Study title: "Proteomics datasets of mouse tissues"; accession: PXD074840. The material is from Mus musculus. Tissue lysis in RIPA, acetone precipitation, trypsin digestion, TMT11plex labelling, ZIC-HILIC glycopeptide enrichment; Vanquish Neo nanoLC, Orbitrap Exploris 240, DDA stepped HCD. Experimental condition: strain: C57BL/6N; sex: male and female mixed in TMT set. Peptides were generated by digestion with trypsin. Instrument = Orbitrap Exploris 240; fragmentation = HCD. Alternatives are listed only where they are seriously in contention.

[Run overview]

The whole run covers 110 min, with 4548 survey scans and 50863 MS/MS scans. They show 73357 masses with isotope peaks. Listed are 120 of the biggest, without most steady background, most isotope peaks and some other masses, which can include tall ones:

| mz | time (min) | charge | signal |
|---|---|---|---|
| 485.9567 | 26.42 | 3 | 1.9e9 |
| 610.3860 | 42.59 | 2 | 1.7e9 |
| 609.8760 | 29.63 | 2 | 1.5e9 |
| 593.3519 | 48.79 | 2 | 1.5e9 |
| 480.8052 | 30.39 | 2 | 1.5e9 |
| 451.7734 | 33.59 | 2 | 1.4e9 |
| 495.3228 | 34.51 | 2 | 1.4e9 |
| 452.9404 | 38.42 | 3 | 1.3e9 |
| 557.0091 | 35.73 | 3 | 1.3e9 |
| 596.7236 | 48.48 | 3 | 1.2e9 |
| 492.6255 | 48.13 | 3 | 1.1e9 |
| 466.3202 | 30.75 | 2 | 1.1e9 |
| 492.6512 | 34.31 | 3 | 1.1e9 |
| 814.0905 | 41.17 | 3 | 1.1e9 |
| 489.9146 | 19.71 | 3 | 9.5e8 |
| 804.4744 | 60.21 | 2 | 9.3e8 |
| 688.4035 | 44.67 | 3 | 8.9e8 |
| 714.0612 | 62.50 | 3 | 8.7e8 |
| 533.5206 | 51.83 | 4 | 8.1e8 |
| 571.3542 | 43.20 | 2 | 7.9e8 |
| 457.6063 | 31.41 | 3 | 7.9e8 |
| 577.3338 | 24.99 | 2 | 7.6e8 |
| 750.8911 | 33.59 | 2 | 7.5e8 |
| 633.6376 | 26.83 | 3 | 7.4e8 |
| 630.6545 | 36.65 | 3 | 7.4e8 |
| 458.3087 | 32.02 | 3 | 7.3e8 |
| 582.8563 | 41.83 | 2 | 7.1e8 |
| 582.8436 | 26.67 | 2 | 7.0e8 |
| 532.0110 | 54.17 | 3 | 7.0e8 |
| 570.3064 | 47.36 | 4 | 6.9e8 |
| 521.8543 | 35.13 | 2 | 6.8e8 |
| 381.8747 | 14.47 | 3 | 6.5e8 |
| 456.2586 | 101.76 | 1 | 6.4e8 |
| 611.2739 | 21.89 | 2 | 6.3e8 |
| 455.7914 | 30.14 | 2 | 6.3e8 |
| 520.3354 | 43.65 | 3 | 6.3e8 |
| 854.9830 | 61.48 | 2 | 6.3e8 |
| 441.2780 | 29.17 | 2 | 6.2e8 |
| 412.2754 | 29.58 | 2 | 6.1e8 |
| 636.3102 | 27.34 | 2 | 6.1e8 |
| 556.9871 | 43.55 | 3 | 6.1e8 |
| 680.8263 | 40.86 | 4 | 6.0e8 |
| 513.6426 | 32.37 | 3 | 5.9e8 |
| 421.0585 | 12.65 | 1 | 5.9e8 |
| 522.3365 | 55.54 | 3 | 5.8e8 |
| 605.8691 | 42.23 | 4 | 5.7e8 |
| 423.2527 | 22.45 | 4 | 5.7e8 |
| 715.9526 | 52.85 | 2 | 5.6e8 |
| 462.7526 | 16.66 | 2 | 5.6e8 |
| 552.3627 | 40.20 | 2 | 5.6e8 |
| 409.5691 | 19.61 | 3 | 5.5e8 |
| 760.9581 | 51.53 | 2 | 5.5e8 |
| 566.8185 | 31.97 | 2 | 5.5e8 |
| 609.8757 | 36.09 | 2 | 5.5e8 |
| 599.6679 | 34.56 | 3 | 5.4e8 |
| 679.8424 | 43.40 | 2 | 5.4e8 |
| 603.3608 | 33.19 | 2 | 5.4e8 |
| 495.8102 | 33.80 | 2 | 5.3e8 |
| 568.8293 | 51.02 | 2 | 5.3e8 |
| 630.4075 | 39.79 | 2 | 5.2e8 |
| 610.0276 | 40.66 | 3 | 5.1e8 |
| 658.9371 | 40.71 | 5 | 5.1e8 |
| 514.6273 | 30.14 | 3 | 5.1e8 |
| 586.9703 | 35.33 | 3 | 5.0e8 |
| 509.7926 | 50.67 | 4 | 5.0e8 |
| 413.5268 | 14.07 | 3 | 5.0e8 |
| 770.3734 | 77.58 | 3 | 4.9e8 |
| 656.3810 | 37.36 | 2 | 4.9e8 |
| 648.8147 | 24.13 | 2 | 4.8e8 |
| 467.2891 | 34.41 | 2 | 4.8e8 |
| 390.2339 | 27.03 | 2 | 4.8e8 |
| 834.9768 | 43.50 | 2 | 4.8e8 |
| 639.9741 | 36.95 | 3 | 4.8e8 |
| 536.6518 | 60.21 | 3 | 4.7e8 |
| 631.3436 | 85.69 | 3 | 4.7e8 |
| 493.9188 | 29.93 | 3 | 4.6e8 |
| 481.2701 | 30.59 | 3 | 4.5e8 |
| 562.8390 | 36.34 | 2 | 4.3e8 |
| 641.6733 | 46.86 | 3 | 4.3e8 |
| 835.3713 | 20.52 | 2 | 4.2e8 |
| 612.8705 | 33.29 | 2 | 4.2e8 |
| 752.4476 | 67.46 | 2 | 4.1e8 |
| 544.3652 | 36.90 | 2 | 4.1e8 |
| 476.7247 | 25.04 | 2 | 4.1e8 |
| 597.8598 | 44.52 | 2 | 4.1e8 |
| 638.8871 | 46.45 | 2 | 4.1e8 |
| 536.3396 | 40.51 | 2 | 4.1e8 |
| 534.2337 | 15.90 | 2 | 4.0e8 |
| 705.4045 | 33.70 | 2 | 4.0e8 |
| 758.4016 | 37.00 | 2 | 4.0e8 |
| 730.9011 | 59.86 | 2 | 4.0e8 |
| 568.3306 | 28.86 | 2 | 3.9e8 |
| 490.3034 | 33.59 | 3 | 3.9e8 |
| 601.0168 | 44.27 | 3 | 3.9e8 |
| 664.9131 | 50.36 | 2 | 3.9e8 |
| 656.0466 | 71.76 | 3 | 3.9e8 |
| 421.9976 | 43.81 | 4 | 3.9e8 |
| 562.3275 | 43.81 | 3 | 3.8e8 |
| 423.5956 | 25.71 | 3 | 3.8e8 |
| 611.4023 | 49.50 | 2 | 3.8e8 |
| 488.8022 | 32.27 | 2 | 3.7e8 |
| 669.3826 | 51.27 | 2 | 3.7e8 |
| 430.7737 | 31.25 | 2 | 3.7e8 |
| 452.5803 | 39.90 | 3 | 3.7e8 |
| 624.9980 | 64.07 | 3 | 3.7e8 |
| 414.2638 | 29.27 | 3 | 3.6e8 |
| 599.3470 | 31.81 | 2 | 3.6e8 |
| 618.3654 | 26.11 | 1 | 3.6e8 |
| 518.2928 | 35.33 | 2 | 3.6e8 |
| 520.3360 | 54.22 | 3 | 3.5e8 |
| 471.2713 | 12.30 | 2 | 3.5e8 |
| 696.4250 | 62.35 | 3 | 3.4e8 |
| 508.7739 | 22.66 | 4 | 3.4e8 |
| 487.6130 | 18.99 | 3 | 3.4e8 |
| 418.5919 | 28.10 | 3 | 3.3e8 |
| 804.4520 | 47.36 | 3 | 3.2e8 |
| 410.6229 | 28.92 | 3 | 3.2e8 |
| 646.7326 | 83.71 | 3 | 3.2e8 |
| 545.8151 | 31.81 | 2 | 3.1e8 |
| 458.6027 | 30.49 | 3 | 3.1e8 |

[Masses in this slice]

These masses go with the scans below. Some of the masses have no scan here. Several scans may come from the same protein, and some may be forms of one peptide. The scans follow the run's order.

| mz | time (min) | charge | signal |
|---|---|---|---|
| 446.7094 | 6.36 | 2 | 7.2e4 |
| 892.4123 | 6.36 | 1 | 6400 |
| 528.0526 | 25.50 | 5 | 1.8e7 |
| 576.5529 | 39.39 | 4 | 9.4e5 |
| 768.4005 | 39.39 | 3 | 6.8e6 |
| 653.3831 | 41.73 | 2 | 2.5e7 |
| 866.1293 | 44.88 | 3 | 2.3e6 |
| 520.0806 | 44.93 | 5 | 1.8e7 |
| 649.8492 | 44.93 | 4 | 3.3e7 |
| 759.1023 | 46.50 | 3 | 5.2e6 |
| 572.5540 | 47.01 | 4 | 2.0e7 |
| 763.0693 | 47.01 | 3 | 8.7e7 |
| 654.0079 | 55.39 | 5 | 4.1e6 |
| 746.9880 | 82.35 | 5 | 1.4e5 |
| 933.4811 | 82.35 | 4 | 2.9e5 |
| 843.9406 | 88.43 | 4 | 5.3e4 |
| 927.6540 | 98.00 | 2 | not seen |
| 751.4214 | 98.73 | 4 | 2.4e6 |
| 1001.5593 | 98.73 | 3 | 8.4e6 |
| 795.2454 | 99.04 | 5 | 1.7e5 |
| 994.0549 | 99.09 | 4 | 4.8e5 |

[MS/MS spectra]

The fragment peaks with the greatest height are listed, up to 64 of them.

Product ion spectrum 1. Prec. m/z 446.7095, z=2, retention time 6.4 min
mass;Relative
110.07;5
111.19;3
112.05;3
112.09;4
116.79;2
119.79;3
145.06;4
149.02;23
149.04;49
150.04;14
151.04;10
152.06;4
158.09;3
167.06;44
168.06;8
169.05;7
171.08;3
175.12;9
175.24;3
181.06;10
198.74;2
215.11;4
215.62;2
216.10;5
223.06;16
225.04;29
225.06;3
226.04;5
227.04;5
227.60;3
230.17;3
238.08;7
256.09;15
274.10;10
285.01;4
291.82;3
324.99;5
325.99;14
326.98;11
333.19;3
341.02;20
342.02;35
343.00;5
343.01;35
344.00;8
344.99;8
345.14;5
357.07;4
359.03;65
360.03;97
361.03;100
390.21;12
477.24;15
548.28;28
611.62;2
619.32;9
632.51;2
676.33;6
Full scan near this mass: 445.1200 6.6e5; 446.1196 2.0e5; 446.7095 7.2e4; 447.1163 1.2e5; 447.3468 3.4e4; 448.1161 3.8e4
ID: [+42.0106]-SSGAASGTGR (probable, 90%)
Source protein: Ras-related protein R-Ras (Rras, P10833)
Fragment annotation: y1+ 175.12, y3+ 333.19, y4+ 390.21, y5+ 477.24, y6+ 548.28, y7+ 619.32, y8+ 676.33, b3+ 274.10, b4+ 345.14, y1-NH3+ 158.09, y2-NH3+ 215.11, b3-H2O+ 256.09, imm. R-NH3 112.09

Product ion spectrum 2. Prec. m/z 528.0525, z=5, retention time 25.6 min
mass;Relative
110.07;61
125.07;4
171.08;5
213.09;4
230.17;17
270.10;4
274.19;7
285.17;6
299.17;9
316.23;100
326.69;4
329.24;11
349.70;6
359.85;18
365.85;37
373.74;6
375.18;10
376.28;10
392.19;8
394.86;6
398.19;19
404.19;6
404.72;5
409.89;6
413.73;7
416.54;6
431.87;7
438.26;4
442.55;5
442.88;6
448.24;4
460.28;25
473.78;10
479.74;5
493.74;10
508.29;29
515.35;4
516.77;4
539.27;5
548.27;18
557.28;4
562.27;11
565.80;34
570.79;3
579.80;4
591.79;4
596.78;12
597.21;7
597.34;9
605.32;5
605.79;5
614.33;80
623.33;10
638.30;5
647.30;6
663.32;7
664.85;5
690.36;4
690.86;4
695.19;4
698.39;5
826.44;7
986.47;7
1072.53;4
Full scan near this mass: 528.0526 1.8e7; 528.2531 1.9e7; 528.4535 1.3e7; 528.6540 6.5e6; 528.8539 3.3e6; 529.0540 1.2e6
ID: [+229.1629]-VMHTQC[+57.0215]HSTPDS[+79.9663]AEDVRK[+229.1629] (secure, 98%)
Source protein: Alpha-2-HS-glycoprotein (Ahsg, P29699)
Fragment annotation: y1+ 376.28, y3++ 316.23, y4++ 373.74, y5++ 438.26, y6++ 473.78, y7++ 557.28, y9++ 663.32, y9+++ 442.55, b1+ 329.24, b2+ 460.28, b3+ 597.34, b3++ 299.17, b4+ 698.39, b4++ 349.70, b5+ 826.44, b5++ 413.73, b6+ 986.47, b6++ 493.74, b7++ 562.27, b7+++ 375.18, b8++ 605.79, b8+++ 404.19, y2-NH3+ 515.35, y7-H3PO4++ 508.29, y7-H2O++ 548.27, y8-H3PO4++ 565.80, y9-H3PO4++ 614.33, y10-H3PO4++ 664.85, b5-H2O++ 404.72, b8-H2O++ 596.78, b9-H2O++ 647.30, PD internal 213.09, PDS[+79.9663]AED internal 695.19, imm. H 110.07, whole tag 230.17, y9+++ isotope 442.88

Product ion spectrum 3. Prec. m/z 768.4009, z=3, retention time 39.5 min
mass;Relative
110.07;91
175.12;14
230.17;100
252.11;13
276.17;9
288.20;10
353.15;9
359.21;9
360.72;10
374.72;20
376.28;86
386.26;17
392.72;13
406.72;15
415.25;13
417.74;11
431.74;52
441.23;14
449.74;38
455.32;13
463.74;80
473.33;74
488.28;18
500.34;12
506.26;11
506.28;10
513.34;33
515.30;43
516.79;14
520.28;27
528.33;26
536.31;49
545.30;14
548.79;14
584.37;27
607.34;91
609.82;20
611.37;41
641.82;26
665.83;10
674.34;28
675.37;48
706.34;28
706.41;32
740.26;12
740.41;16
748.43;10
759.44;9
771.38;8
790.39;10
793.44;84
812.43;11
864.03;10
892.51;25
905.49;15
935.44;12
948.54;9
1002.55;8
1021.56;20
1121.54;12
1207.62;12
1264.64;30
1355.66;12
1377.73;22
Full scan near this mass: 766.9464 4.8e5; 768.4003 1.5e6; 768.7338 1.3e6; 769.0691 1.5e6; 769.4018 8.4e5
ID: [+229.1629]-ANLM[+15.9949]HNLGGEEVSVAC[+57.0215]K[+229.1629] (secure, 99%)
Source protein: Alpha-2-HS-glycoprotein (Ahsg, P29699)
Fragment annotation: y1+ 376.28, y2+ 536.31, y3+ 607.34, y4+ 706.41, y5+ 793.44, y6+ 892.51, y7+ 1021.56, y9+ 1207.62, y10+ 1264.64, y11+ 1377.73, b2+ 415.25, b3+ 528.33, b4+ 675.37, b5+ 812.43, b5++ 406.72, b6++ 463.74, b7++ 520.28, b8++ 548.79, b10++ 641.82, b11++ 706.34, b4-CH4SO+ 611.37, b5-CH4SO+ 748.43, b13-H2O++ 790.39, a3+ 500.34, HN internal 252.11, imm. H 110.07, whole tag 230.17

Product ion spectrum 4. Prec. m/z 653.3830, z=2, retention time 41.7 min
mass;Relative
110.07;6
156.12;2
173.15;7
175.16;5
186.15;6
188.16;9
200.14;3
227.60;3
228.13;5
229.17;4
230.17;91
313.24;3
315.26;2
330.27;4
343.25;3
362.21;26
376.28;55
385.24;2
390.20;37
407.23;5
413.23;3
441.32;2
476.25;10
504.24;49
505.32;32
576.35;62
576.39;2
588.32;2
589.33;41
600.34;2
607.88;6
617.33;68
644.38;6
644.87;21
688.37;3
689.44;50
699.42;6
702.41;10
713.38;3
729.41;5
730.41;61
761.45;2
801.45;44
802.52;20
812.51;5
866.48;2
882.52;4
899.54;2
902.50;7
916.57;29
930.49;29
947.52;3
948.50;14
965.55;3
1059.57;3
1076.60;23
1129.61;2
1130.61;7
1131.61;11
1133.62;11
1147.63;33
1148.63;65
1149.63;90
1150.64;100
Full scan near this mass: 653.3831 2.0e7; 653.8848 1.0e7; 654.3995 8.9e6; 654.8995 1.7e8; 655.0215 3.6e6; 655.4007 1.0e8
ID: [+229.1629]-C[+57.0215]NLLAEK[+229.1629] (secure, 99%)
Source protein: Alpha-2-HS-glycoprotein (Ahsg, P29699)
Fragment annotation: y1+ 376.28, y2+ 505.32, y3+ 576.35, y4+ 689.44, y5+ 802.52, y6+ 916.57, b1+ 390.20, b2+ 504.24, b3+ 617.33, b4+ 730.41, b5+ 801.45, b6+ 930.49, y6-NH3+ 899.54, b4-NH3+ 713.38, a1+ 362.21, a2+ 476.25, a3+ 589.33, a4+ 702.41, a6+ 902.50, precursor-H2O++ 644.38, precursor-NH3++ 644.87, NL-CO internal 200.14, NL internal 228.13, whole tag 230.17

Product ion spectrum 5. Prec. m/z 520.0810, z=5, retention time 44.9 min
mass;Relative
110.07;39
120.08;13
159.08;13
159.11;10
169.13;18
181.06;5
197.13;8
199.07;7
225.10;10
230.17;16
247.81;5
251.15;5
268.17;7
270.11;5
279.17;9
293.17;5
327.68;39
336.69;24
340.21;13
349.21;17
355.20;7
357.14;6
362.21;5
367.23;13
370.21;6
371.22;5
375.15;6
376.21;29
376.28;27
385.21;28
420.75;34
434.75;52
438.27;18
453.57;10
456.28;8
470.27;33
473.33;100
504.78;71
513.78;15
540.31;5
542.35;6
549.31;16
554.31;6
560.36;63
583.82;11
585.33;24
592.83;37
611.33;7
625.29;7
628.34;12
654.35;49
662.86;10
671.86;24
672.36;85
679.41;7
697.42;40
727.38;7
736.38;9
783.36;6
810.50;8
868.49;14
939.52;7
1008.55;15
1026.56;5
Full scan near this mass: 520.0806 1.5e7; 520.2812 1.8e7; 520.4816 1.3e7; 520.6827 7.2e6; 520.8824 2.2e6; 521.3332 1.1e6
ID: [+229.1629]-HAFSPVASVESASGETLHSPK[+229.1629] (secure, 99%)
Source protein: Alpha-2-HS-glycoprotein (Ahsg, P29699)
Fragment annotation: y1+ 376.28, y2+ 473.33, y3+ 560.36, y4+ 697.42, y4++ 349.21, y5+ 810.50, y6++ 456.28, y8++ 549.31, y9++ 592.83, y10++ 628.34, y11++ 671.86, y12++ 736.38, b1+ 367.23, b2+ 438.27, b3+ 585.33, b3++ 293.17, b4+ 672.36, b4++ 336.69, b5++ 385.21, b6+ 868.49, b6++ 434.75, b7+ 939.52, b7++ 470.27, b8+ 1026.56, b8++ 513.78, y3-H2O+ 542.35, y4-H2O+ 679.41, y4-H2O++ 340.21, y8-H2O++ 540.31, y9-H2O++ 583.82, y11-H2O++ 662.86, y12-H2O++ 727.38, b4-H2O+ 654.35, b4-H2O++ 327.68, b5-H2O++ 376.21, b8-H2O+ 1008.55, b8-H2O++ 504.78, b9-H2O++ 554.31, AS internal 159.08, PV-CO internal 169.13, PV internal 197.13, HS internal 225.10, LH internal 251.15, PVA internal 268.17, SPVA internal 355.20, ESAS internal 375.15, imm. H 110.07, imm. F 120.08, whole tag 230.17

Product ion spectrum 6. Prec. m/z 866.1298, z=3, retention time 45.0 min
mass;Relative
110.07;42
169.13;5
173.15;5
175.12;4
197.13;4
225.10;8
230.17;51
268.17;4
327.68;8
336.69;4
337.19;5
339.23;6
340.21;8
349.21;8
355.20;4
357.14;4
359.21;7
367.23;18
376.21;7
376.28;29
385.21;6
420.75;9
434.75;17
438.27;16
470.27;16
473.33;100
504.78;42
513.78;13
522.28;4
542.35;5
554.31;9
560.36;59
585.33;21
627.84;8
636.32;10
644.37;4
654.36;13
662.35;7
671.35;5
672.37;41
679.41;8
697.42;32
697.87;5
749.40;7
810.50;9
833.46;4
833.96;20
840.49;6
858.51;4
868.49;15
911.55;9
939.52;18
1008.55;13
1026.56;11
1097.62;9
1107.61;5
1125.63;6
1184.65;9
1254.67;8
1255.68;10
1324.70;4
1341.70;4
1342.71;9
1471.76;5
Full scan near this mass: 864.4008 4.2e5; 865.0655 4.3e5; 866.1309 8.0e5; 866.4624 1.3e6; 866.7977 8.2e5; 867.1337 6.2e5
The same neutral mass as scan 5, in a different charge state and at about the same time. The peaks in common include scan 5's b8+, b8++, y1+, y2+, y3+, y4+, y4++ and y5+.
ID: [+229.1629]-HAFSPVASVESASGETLHSPK[+229.1629] (secure, 99%)
Source protein: Alpha-2-HS-glycoprotein (Ahsg, P29699)
Fragment annotation: y1+ 376.28, y2+ 473.33, y3+ 560.36, y4+ 697.42, y4++ 349.21, y5+ 810.50, y6+ 911.55, y8+ 1097.62, y9+ 1184.65, y10+ 1255.68, y11+ 1342.71, y12+ 1471.76, b1+ 367.23, b2+ 438.27, b3+ 585.33, b4+ 672.37, b4++ 336.69, b5++ 385.21, b6+ 868.49, b6++ 434.75, b7+ 939.52, b7++ 470.27, b8+ 1026.56, b8++ 513.78, b9+ 1125.63, b10+ 1254.67, b10++ 627.84, b11+ 1341.70, b11++ 671.35, y3-H2O+ 542.35, y4-H2O+ 679.41, y4-H2O++ 340.21, y11-H2O+ 1324.70, b4-H2O+ 654.36, b4-H2O++ 327.68, b5-H2O++ 376.21, b8-H2O+ 1008.55, b8-H2O++ 504.78, b9-H2O+ 1107.61, b9-H2O++ 554.31, b11-H2O++ 662.35, b12-H2O++ 697.87, a1+ 339.23, a4+ 644.37, a6+ 840.49, PV-CO internal 169.13, PV internal 197.13, HS internal 225.10, PVA internal 268.17, SPVA internal 355.20, imm. H 110.07, whole tag 230.17

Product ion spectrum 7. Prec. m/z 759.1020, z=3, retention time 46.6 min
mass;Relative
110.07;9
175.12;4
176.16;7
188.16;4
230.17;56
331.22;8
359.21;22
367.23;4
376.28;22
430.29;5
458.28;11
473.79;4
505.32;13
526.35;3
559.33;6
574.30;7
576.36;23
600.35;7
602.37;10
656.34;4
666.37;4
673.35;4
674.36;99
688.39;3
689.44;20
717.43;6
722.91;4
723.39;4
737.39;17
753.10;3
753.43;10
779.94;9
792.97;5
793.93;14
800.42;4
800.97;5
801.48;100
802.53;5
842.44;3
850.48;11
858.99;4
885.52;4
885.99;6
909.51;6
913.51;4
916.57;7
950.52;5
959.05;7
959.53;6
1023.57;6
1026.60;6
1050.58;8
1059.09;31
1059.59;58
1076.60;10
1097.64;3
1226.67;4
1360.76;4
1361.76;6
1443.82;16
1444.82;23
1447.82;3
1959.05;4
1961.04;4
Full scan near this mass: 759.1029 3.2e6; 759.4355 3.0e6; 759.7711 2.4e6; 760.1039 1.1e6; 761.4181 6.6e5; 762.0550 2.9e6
Against scan 4, this peptide measures about 969.53 Da heavier. Shared peaks include that scan's y1+, y2+, y3+, y4+, y5+ and y6+.
ID: [+229.1629]-EVTDPAK[+229.1629]C[+57.0215]NLLAEK[+229.1629] (secure, 99%)
Source protein: Alpha-2-HS-glycoprotein (Ahsg, P29699)
Fragment annotation: y1+ 376.28, y2+ 505.32, y3+ 576.36, y4+ 689.44, y5+ 802.53, y6+ 916.57, y7+ 1076.60, y8++ 717.43, y10++ 801.48, y11++ 858.99, y12++ 909.51, y13++ 959.05, b1+ 359.21, b2+ 458.28, b3+ 559.33, b4+ 674.36, b6+ 842.44, b7++ 600.35, b9++ 737.39, b10++ 793.93, b11++ 850.48, b12++ 885.99, b13++ 950.52, y10-NH3++ 792.97, b4-H2O+ 656.34, a1+ 331.22, a2+ 430.29, precursor-H2O+++ 753.10, precursor-NH3+++ 753.43, PAK[+229.1629] internal 526.35, PAK[+229.1629]C[+57.0215]N internal 800.42, PAK[+229.1629]C[+57.0215]NL internal 913.51, whole tag 230.17

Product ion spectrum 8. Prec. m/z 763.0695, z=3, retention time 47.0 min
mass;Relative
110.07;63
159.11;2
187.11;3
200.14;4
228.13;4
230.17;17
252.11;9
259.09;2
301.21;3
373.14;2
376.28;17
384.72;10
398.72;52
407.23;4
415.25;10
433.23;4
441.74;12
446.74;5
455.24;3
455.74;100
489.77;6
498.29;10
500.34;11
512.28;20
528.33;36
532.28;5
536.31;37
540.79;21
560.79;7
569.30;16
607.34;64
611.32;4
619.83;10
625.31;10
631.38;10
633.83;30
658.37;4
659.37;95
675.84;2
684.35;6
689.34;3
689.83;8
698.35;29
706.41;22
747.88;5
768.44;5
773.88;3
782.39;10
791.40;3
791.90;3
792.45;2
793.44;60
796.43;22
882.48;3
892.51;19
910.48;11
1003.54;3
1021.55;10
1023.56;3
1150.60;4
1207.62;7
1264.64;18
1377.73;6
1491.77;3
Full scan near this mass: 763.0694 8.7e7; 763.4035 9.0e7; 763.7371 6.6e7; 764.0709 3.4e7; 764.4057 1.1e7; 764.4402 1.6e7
Compared with scan 3, this peptide measures about 15.99 Da lighter. Shared peaks include that scan's y3+, y4+, y5+, y6+, y7+, y9+, y10+ and y11+. Shifted by that mass, divided by the ion's charge: scan 3's b4+ to 659.37, b5+ to 796.43, b5++ to 398.72, b6++ to 455.74, b7++ to 512.28.
ID: [+229.1629]-ANLMHNLGGEEVSVAC[+57.0215]K[+229.1629] (secure, 99%)
Source protein: Alpha-2-HS-glycoprotein (Ahsg, P29699)
Fragment annotation: y1+ 376.28, y2+ 536.31, y3+ 607.34, y4+ 706.41, y5+ 793.44, y6+ 892.51, y7+ 1021.55, y8+ 1150.60, y9+ 1207.62, y10+ 1264.64, y11+ 1377.73, y12+ 1491.77, b1+ 301.21, b2+ 415.25, b3+ 528.33, b4+ 659.37, b5+ 796.43, b5++ 398.72, b6+ 910.48, b6++ 455.74, b7+ 1023.56, b7++ 512.28, b8++ 540.79, b9++ 569.30, b10++ 633.83, b11++ 698.35, b12++ 747.88, b13++ 791.40, y7-H2O+ 1003.54, b6-H2O++ 446.74, b8-NH3++ 532.28, b9-NH3++ 560.79, b10-NH3++ 625.31, b11-H2O++ 689.34, b11-NH3++ 689.83, b13-H2O++ 782.39, a3+ 500.34, a4+ 631.38, a5+ 768.44, a6+ 882.48, VS-CO internal 159.11, VS internal 187.11, NL-CO internal 200.14, NL internal 228.13, HN internal 252.11, EE internal 259.09, GGEE internal 373.14, imm. H 110.07, whole tag 230.17, b13++ isotope 791.90

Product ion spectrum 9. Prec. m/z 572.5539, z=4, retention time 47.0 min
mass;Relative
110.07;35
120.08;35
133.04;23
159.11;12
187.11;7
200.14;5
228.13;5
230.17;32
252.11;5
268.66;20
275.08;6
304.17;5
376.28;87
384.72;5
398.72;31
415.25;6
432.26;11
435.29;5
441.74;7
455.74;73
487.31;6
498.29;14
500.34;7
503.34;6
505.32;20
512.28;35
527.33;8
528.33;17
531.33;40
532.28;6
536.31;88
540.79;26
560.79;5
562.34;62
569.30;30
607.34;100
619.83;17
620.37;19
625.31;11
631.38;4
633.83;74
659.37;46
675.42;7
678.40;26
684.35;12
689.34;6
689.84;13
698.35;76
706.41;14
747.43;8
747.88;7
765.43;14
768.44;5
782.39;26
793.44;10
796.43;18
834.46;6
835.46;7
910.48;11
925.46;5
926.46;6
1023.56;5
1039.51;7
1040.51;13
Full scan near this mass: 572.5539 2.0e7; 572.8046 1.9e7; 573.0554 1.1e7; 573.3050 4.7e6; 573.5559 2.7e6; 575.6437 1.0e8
The same neutral mass as scan 8, in a different charge state and at about the same time. The peaks in common include scan 8's b10++, b11++, b12++, y1+, y2+, y3+, y4+ and y5+.
ID: [+229.1629]-ANLMHNLGGEEVSVAC[+57.0215]K[+229.1629] (secure, 99%)
Source protein: Alpha-2-HS-glycoprotein (Ahsg, P29699)
Fragment annotation: y1+ 376.28, y2+ 536.31, y2++ 268.66, y3+ 607.34, y3++ 304.17, y4+ 706.41, y5+ 793.44, b2+ 415.25, b3+ 528.33, b4+ 659.37, b5+ 796.43, b5++ 398.72, b6+ 910.48, b6++ 455.74, b7+ 1023.56, b7++ 512.28, b8++ 540.79, b9++ 569.30, b10++ 633.83, b11++ 698.35, b12++ 747.88, b8-NH3++ 532.28, b9-NH3++ 560.79, b10-NH3++ 625.31, b11-H2O++ 689.34, b11-NH3++ 689.84, b13-H2O++ 782.39, a3+ 500.34, a4+ 631.38, a5+ 768.44, VS-CO internal 159.11, VS internal 187.11, NL-CO internal 200.14, NL internal 228.13, HN internal 252.11, imm. H 110.07, imm. C(cam) 133.04, whole tag 230.17
Likely also present: [+229.1629]-TTVFSC[+57.0215]NLGEK[+229.1629], 3+, precursor 571.98. Ions: b2+ 432.26, y2+ 505.32, b3+ 531.33, y3+ 562.34, y4+ 675.42, b4+ 678.40, b5+ 765.43, b6+ 925.46, b7+ 1039.51

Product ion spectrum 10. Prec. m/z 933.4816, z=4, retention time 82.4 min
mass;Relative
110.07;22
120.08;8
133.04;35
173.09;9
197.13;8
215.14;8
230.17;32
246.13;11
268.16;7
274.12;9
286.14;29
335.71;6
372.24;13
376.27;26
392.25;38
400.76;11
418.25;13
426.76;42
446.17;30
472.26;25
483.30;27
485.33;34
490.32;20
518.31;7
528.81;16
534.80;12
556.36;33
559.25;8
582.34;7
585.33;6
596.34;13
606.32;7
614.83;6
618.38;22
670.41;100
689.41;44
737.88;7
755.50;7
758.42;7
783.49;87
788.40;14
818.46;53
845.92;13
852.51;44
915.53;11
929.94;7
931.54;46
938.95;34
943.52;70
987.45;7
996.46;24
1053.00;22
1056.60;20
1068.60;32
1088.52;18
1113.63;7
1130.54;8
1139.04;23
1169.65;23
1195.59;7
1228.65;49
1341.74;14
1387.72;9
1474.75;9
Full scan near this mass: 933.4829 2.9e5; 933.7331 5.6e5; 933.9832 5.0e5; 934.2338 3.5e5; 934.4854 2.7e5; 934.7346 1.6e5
ID: [+229.1629]-AAIANLC[+57.0215]IGDLITAIDGEDTSSMTHLEAQNK[+229.1629] (secure, 99%)
Source protein: PDZ and LIM domain protein 1 (Pdlim1, O70400)
Fragment annotation: y1+ 376.27, y2+ 490.32, y3+ 618.38, y4+ 689.41, y5+ 818.46, y6+ 931.54, y7+ 1068.60, y7++ 534.80, y8+ 1169.65, y8++ 585.33, y10+ 1387.72, y11+ 1474.75, y11++ 737.88, y12++ 788.40, y13++ 845.92, y15++ 938.95, y16++ 996.46, y17++ 1053.00, y18++ 1088.52, y19++ 1139.04, y20++ 1195.59, b2+ 372.24, b3+ 485.33, b4+ 556.36, b5+ 670.41, b6+ 783.49, b7+ 943.52, b8+ 1056.60, b9+ 1113.63, b10+ 1228.65, b11+ 1341.74, y15-H2O++ 929.94, y16-H2O++ 987.45, a6+ 755.50, a7+ 915.53, TA internal 173.09, IT-H2O internal 197.13, IT internal 215.14, LC[+57.0215]-CO internal 246.13, LC[+57.0215] internal 274.12, IGD internal 286.14, C[+57.0215]IGD internal 446.17, imm. H 110.07, imm. C(cam) 133.04, whole tag 230.17

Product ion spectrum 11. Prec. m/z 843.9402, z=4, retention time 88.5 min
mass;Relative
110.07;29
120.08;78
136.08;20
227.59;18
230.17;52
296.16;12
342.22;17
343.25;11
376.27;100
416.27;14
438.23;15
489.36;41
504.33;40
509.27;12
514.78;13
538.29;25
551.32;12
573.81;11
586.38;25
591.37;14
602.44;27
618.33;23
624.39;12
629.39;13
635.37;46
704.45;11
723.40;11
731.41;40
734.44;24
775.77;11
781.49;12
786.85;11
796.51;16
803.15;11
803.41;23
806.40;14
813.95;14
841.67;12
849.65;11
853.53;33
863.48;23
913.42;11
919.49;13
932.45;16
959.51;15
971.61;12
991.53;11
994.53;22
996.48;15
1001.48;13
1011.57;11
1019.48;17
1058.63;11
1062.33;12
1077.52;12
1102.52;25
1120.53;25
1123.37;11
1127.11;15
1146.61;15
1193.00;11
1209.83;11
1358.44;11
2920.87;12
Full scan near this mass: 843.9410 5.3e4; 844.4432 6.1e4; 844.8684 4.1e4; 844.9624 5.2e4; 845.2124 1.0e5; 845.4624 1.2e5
ID: [+229.1629]-SVSDGQESTPPTPAPTSGIVGALMEVMQK[+229.1629] (probable, 90%)
Source protein: Actin nucleation-promoting factor WASL (Wasl, Q91YD9)
Fragment annotation: y1+ 376.27, y2+ 504.33, y3+ 635.37, y4+ 734.44, y5+ 863.48, y6+ 994.53, y20++ 1127.11, b2+ 416.27, b4+ 618.33, b6+ 803.41, b7+ 932.45, b8+ 1019.48, b9+ 1120.53, b8-H2O+ 1001.48, b9-H2O+ 1102.52, TPP internal 296.16, whole tag 230.17

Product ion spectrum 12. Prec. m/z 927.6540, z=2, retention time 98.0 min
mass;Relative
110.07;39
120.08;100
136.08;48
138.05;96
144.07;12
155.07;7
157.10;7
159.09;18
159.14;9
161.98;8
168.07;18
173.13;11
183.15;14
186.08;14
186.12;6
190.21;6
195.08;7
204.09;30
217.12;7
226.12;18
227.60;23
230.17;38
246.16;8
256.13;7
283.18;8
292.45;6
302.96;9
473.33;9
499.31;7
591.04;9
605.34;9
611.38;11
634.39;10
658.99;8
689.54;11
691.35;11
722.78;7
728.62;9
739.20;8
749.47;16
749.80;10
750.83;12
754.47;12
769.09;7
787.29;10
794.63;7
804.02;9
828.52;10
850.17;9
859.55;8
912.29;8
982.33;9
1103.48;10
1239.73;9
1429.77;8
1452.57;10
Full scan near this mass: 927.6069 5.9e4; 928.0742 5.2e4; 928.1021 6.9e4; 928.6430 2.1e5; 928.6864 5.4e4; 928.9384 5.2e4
ID: not identified

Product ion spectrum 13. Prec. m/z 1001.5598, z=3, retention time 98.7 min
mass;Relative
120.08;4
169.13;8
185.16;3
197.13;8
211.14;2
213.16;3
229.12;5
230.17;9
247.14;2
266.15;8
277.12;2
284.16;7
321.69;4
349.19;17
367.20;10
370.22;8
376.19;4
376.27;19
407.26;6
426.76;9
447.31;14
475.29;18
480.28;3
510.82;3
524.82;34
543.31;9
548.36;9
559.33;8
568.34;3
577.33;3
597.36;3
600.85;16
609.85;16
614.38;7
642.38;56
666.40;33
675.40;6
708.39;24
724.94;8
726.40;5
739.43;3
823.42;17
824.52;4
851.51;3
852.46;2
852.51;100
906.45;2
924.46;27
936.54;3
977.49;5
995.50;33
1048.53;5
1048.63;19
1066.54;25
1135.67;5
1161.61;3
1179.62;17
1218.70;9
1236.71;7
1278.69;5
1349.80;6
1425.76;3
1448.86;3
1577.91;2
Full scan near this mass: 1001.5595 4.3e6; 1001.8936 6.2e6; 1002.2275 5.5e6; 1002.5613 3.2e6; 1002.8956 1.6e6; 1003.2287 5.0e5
ID: [+229.1629]-AQNVPLPVSTLVEFVIAATDC[+57.0215]TAK[+229.1629] (secure, 99%)
Source protein: Alpha-2-HS-glycoprotein (Ahsg, P29699)
Fragment annotation: y1+ 376.27, y2+ 447.31, y3+ 548.36, y4+ 708.39, y5+ 823.42, y6+ 924.46, y7+ 995.50, y8+ 1066.54, y9+ 1179.62, y10+ 1278.69, y11+ 1425.76, b3+ 543.31, b4+ 642.38, b5+ 739.43, b6+ 852.51, b8+ 1048.63, b9+ 1135.67, b10+ 1236.71, b11+ 1349.80, b12+ 1448.86, b13+ 1577.91, y6-H2O+ 906.45, y7-H2O+ 977.49, y8-H2O+ 1048.53, y9-H2O+ 1161.61, b10-H2O+ 1218.70, a4+ 614.38, a6+ 824.52, VP-CO internal 169.13, LV-CO internal 185.16, VP internal 197.13, PL internal 211.14, LV internal 213.16, VE internal 229.12, FV internal 247.14, PVS-H2O internal 266.15, EF internal 277.12, PVS internal 284.16, VEF internal 376.19, VPLP internal 407.26, PVSTLV internal 597.36, imm. F 120.08, whole tag 230.17

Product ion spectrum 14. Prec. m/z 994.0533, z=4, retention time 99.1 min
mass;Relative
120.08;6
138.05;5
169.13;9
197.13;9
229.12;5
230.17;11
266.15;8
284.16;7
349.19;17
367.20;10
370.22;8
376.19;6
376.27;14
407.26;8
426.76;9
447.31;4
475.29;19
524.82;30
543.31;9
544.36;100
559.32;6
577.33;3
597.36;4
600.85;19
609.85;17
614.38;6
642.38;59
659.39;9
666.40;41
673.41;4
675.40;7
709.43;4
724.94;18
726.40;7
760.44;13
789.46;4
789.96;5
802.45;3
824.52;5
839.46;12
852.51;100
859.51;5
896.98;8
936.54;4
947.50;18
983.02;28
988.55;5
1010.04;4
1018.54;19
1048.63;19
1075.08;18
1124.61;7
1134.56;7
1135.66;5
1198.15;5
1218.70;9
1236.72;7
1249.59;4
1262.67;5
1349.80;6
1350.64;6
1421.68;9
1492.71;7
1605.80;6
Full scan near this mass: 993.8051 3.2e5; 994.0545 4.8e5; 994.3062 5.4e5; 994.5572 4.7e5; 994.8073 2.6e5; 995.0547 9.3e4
ID: [+229.1629]-AQNVPLPVSTLVEFVIAATDC[+57.0215]TAK[+229.1629]EVTDPAK[+229.1629] at M+1 (secure, 99%)
Source protein: Alpha-2-HS-glycoprotein (Ahsg, P29699)
Fragment annotation: y1+ 376.27, y2+ 447.31, y3+ 544.36, y4+ 659.39, y5+ 760.44, y6+ 859.51, y7+ 988.55, y8++ 673.41, y11++ 839.46, y12++ 896.98, y13++ 947.50, y14++ 983.02, y15++ 1018.54, y16++ 1075.08, y17++ 1124.61, y18++ 1198.15, y19++ 1262.67, b3+ 543.31, b4+ 642.38, b6+ 852.51, b8+ 1048.63, b9+ 1135.66, b10+ 1236.72, b11+ 1349.80, b10-H2O+ 1218.70, a4+ 614.38, a6+ 824.52, VP-CO internal 169.13, VP internal 197.13, VE internal 229.12, PVS-H2O internal 266.15, PVS internal 284.16, VEF internal 376.19, VPLP internal 407.26, PVSTLV internal 597.36, imm. F 120.08, whole tag 230.17

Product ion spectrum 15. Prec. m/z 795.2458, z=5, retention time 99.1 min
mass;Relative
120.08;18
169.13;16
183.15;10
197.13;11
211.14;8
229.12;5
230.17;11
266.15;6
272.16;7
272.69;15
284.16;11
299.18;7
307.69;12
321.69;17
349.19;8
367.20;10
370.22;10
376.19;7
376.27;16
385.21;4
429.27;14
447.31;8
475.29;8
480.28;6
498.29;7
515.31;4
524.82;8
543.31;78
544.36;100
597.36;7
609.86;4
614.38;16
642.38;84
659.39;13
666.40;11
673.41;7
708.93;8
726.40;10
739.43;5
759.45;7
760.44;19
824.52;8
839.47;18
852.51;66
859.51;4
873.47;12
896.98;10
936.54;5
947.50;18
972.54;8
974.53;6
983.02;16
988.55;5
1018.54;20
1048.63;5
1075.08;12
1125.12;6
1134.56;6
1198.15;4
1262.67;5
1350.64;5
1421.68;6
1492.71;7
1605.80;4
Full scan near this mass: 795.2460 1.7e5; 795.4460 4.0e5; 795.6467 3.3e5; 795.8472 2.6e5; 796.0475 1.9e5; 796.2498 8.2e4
Relative to scan 13, the neutral mass is about 969.54 Da heavier. Shared peaks include that scan's b3+, b4+, b5+, b6+, b8+, y1+ and y2+.
ID: [+229.1629]-AQNVPLPVSTLVEFVIAATDC[+57.0215]TAK[+229.1629]EVTDPAK[+229.1629] (secure, 99%)
Source protein: Alpha-2-HS-glycoprotein (Ahsg, P29699)
Fragment annotation: y1+ 376.27, y2+ 447.31, y3+ 544.36, y3++ 272.69, y4+ 659.39, y5+ 760.44, y6+ 859.51, y7+ 988.55, y8++ 673.41, y9++ 708.93, y10++ 759.45, y11++ 839.47, y12++ 896.98, y13++ 947.50, y14++ 983.02, y15++ 1018.54, y16++ 1075.08, y18++ 1198.15, y19++ 1262.67, b2+ 429.27, b3+ 543.31, b4+ 642.38, b5+ 739.43, b6+ 852.51, b8+ 1048.63, a3+ 515.31, a4+ 614.38, a6+ 824.52, VP-CO internal 169.13, PL-CO internal 183.15, VP internal 197.13, PL internal 211.14, VE internal 229.12, PVS-H2O internal 266.15, PVS internal 284.16, VEF internal 376.19, PVST internal 385.21, PVSTL internal 498.29, PVSTLV internal 597.36, imm. F 120.08, whole tag 230.17

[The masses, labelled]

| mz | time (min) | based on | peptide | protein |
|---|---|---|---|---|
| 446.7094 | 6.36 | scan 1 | [+42.0106]-SSGAASGTGR | Rras |
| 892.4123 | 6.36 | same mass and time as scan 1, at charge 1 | [+42.0106]-SSGAASGTGR | Rras |
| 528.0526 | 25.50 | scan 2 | [+229.1629]-VMHTQC[+57.0215]HSTPDS[+79.9663]AEDVRK[+229.1629] | Ahsg |
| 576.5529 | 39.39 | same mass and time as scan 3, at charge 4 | [+229.1629]-ANLM[+15.9949]HNLGGEEVSVAC[+57.0215]K[+229.1629] | Ahsg |
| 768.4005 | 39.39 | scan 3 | [+229.1629]-ANLM[+15.9949]HNLGGEEVSVAC[+57.0215]K[+229.1629] | Ahsg |
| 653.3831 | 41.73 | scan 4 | [+229.1629]-C[+57.0215]NLLAEK[+229.1629] | Ahsg |
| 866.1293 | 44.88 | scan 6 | [+229.1629]-HAFSPVASVESASGETLHSPK[+229.1629] | Ahsg |
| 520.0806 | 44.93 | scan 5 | [+229.1629]-HAFSPVASVESASGETLHSPK[+229.1629] | Ahsg |
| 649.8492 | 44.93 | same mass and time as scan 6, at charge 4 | [+229.1629]-HAFSPVASVESASGETLHSPK[+229.1629] | Ahsg |
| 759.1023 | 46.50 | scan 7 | [+229.1629]-EVTDPAK[+229.1629]C[+57.0215]NLLAEK[+229.1629] | Ahsg |
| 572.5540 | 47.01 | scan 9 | [+229.1629]-ANLMHNLGGEEVSVAC[+57.0215]K[+229.1629] | Ahsg |
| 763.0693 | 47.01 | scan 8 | [+229.1629]-ANLMHNLGGEEVSVAC[+57.0215]K[+229.1629] | Ahsg |
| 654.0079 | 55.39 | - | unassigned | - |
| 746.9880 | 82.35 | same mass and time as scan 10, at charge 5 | [+229.1629]-AAIANLC[+57.0215]IGDLITAIDGEDTSSMTHLEAQNK[+229.1629] | Pdlim1 |
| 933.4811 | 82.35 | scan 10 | [+229.1629]-AAIANLC[+57.0215]IGDLITAIDGEDTSSMTHLEAQNK[+229.1629] | Pdlim1 |
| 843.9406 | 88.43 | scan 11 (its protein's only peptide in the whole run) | [+229.1629]-SVSDGQESTPPTPAPTSGIVGALMEVMQK[+229.1629] | Wasl (rests on one peptide) |
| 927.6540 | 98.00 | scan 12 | unassigned | - |
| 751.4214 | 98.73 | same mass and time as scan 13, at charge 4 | [+229.1629]-AQNVPLPVSTLVEFVIAATDC[+57.0215]TAK[+229.1629] | Ahsg |
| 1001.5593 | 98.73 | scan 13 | [+229.1629]-AQNVPLPVSTLVEFVIAATDC[+57.0215]TAK[+229.1629] | Ahsg |
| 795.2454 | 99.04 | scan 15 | [+229.1629]-AQNVPLPVSTLVEFVIAATDC[+57.0215]TAK[+229.1629]EVTDPAK[+229.1629] | Ahsg |
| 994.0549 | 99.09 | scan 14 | [+229.1629]-AQNVPLPVSTLVEFVIAATDC[+57.0215]TAK[+229.1629]EVTDPAK[+229.1629] at M+1 | Ahsg |

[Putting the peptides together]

- Scans 2, 3, 4, 5, 6, 7, 8, 9, 13, 14 and 15: 7 peptides of Alpha-2-HS-glycoprotein (Ahsg, P29699). These scans cover residues 127-144, 188-225, 232-248 and 302-322 of its 345 residues.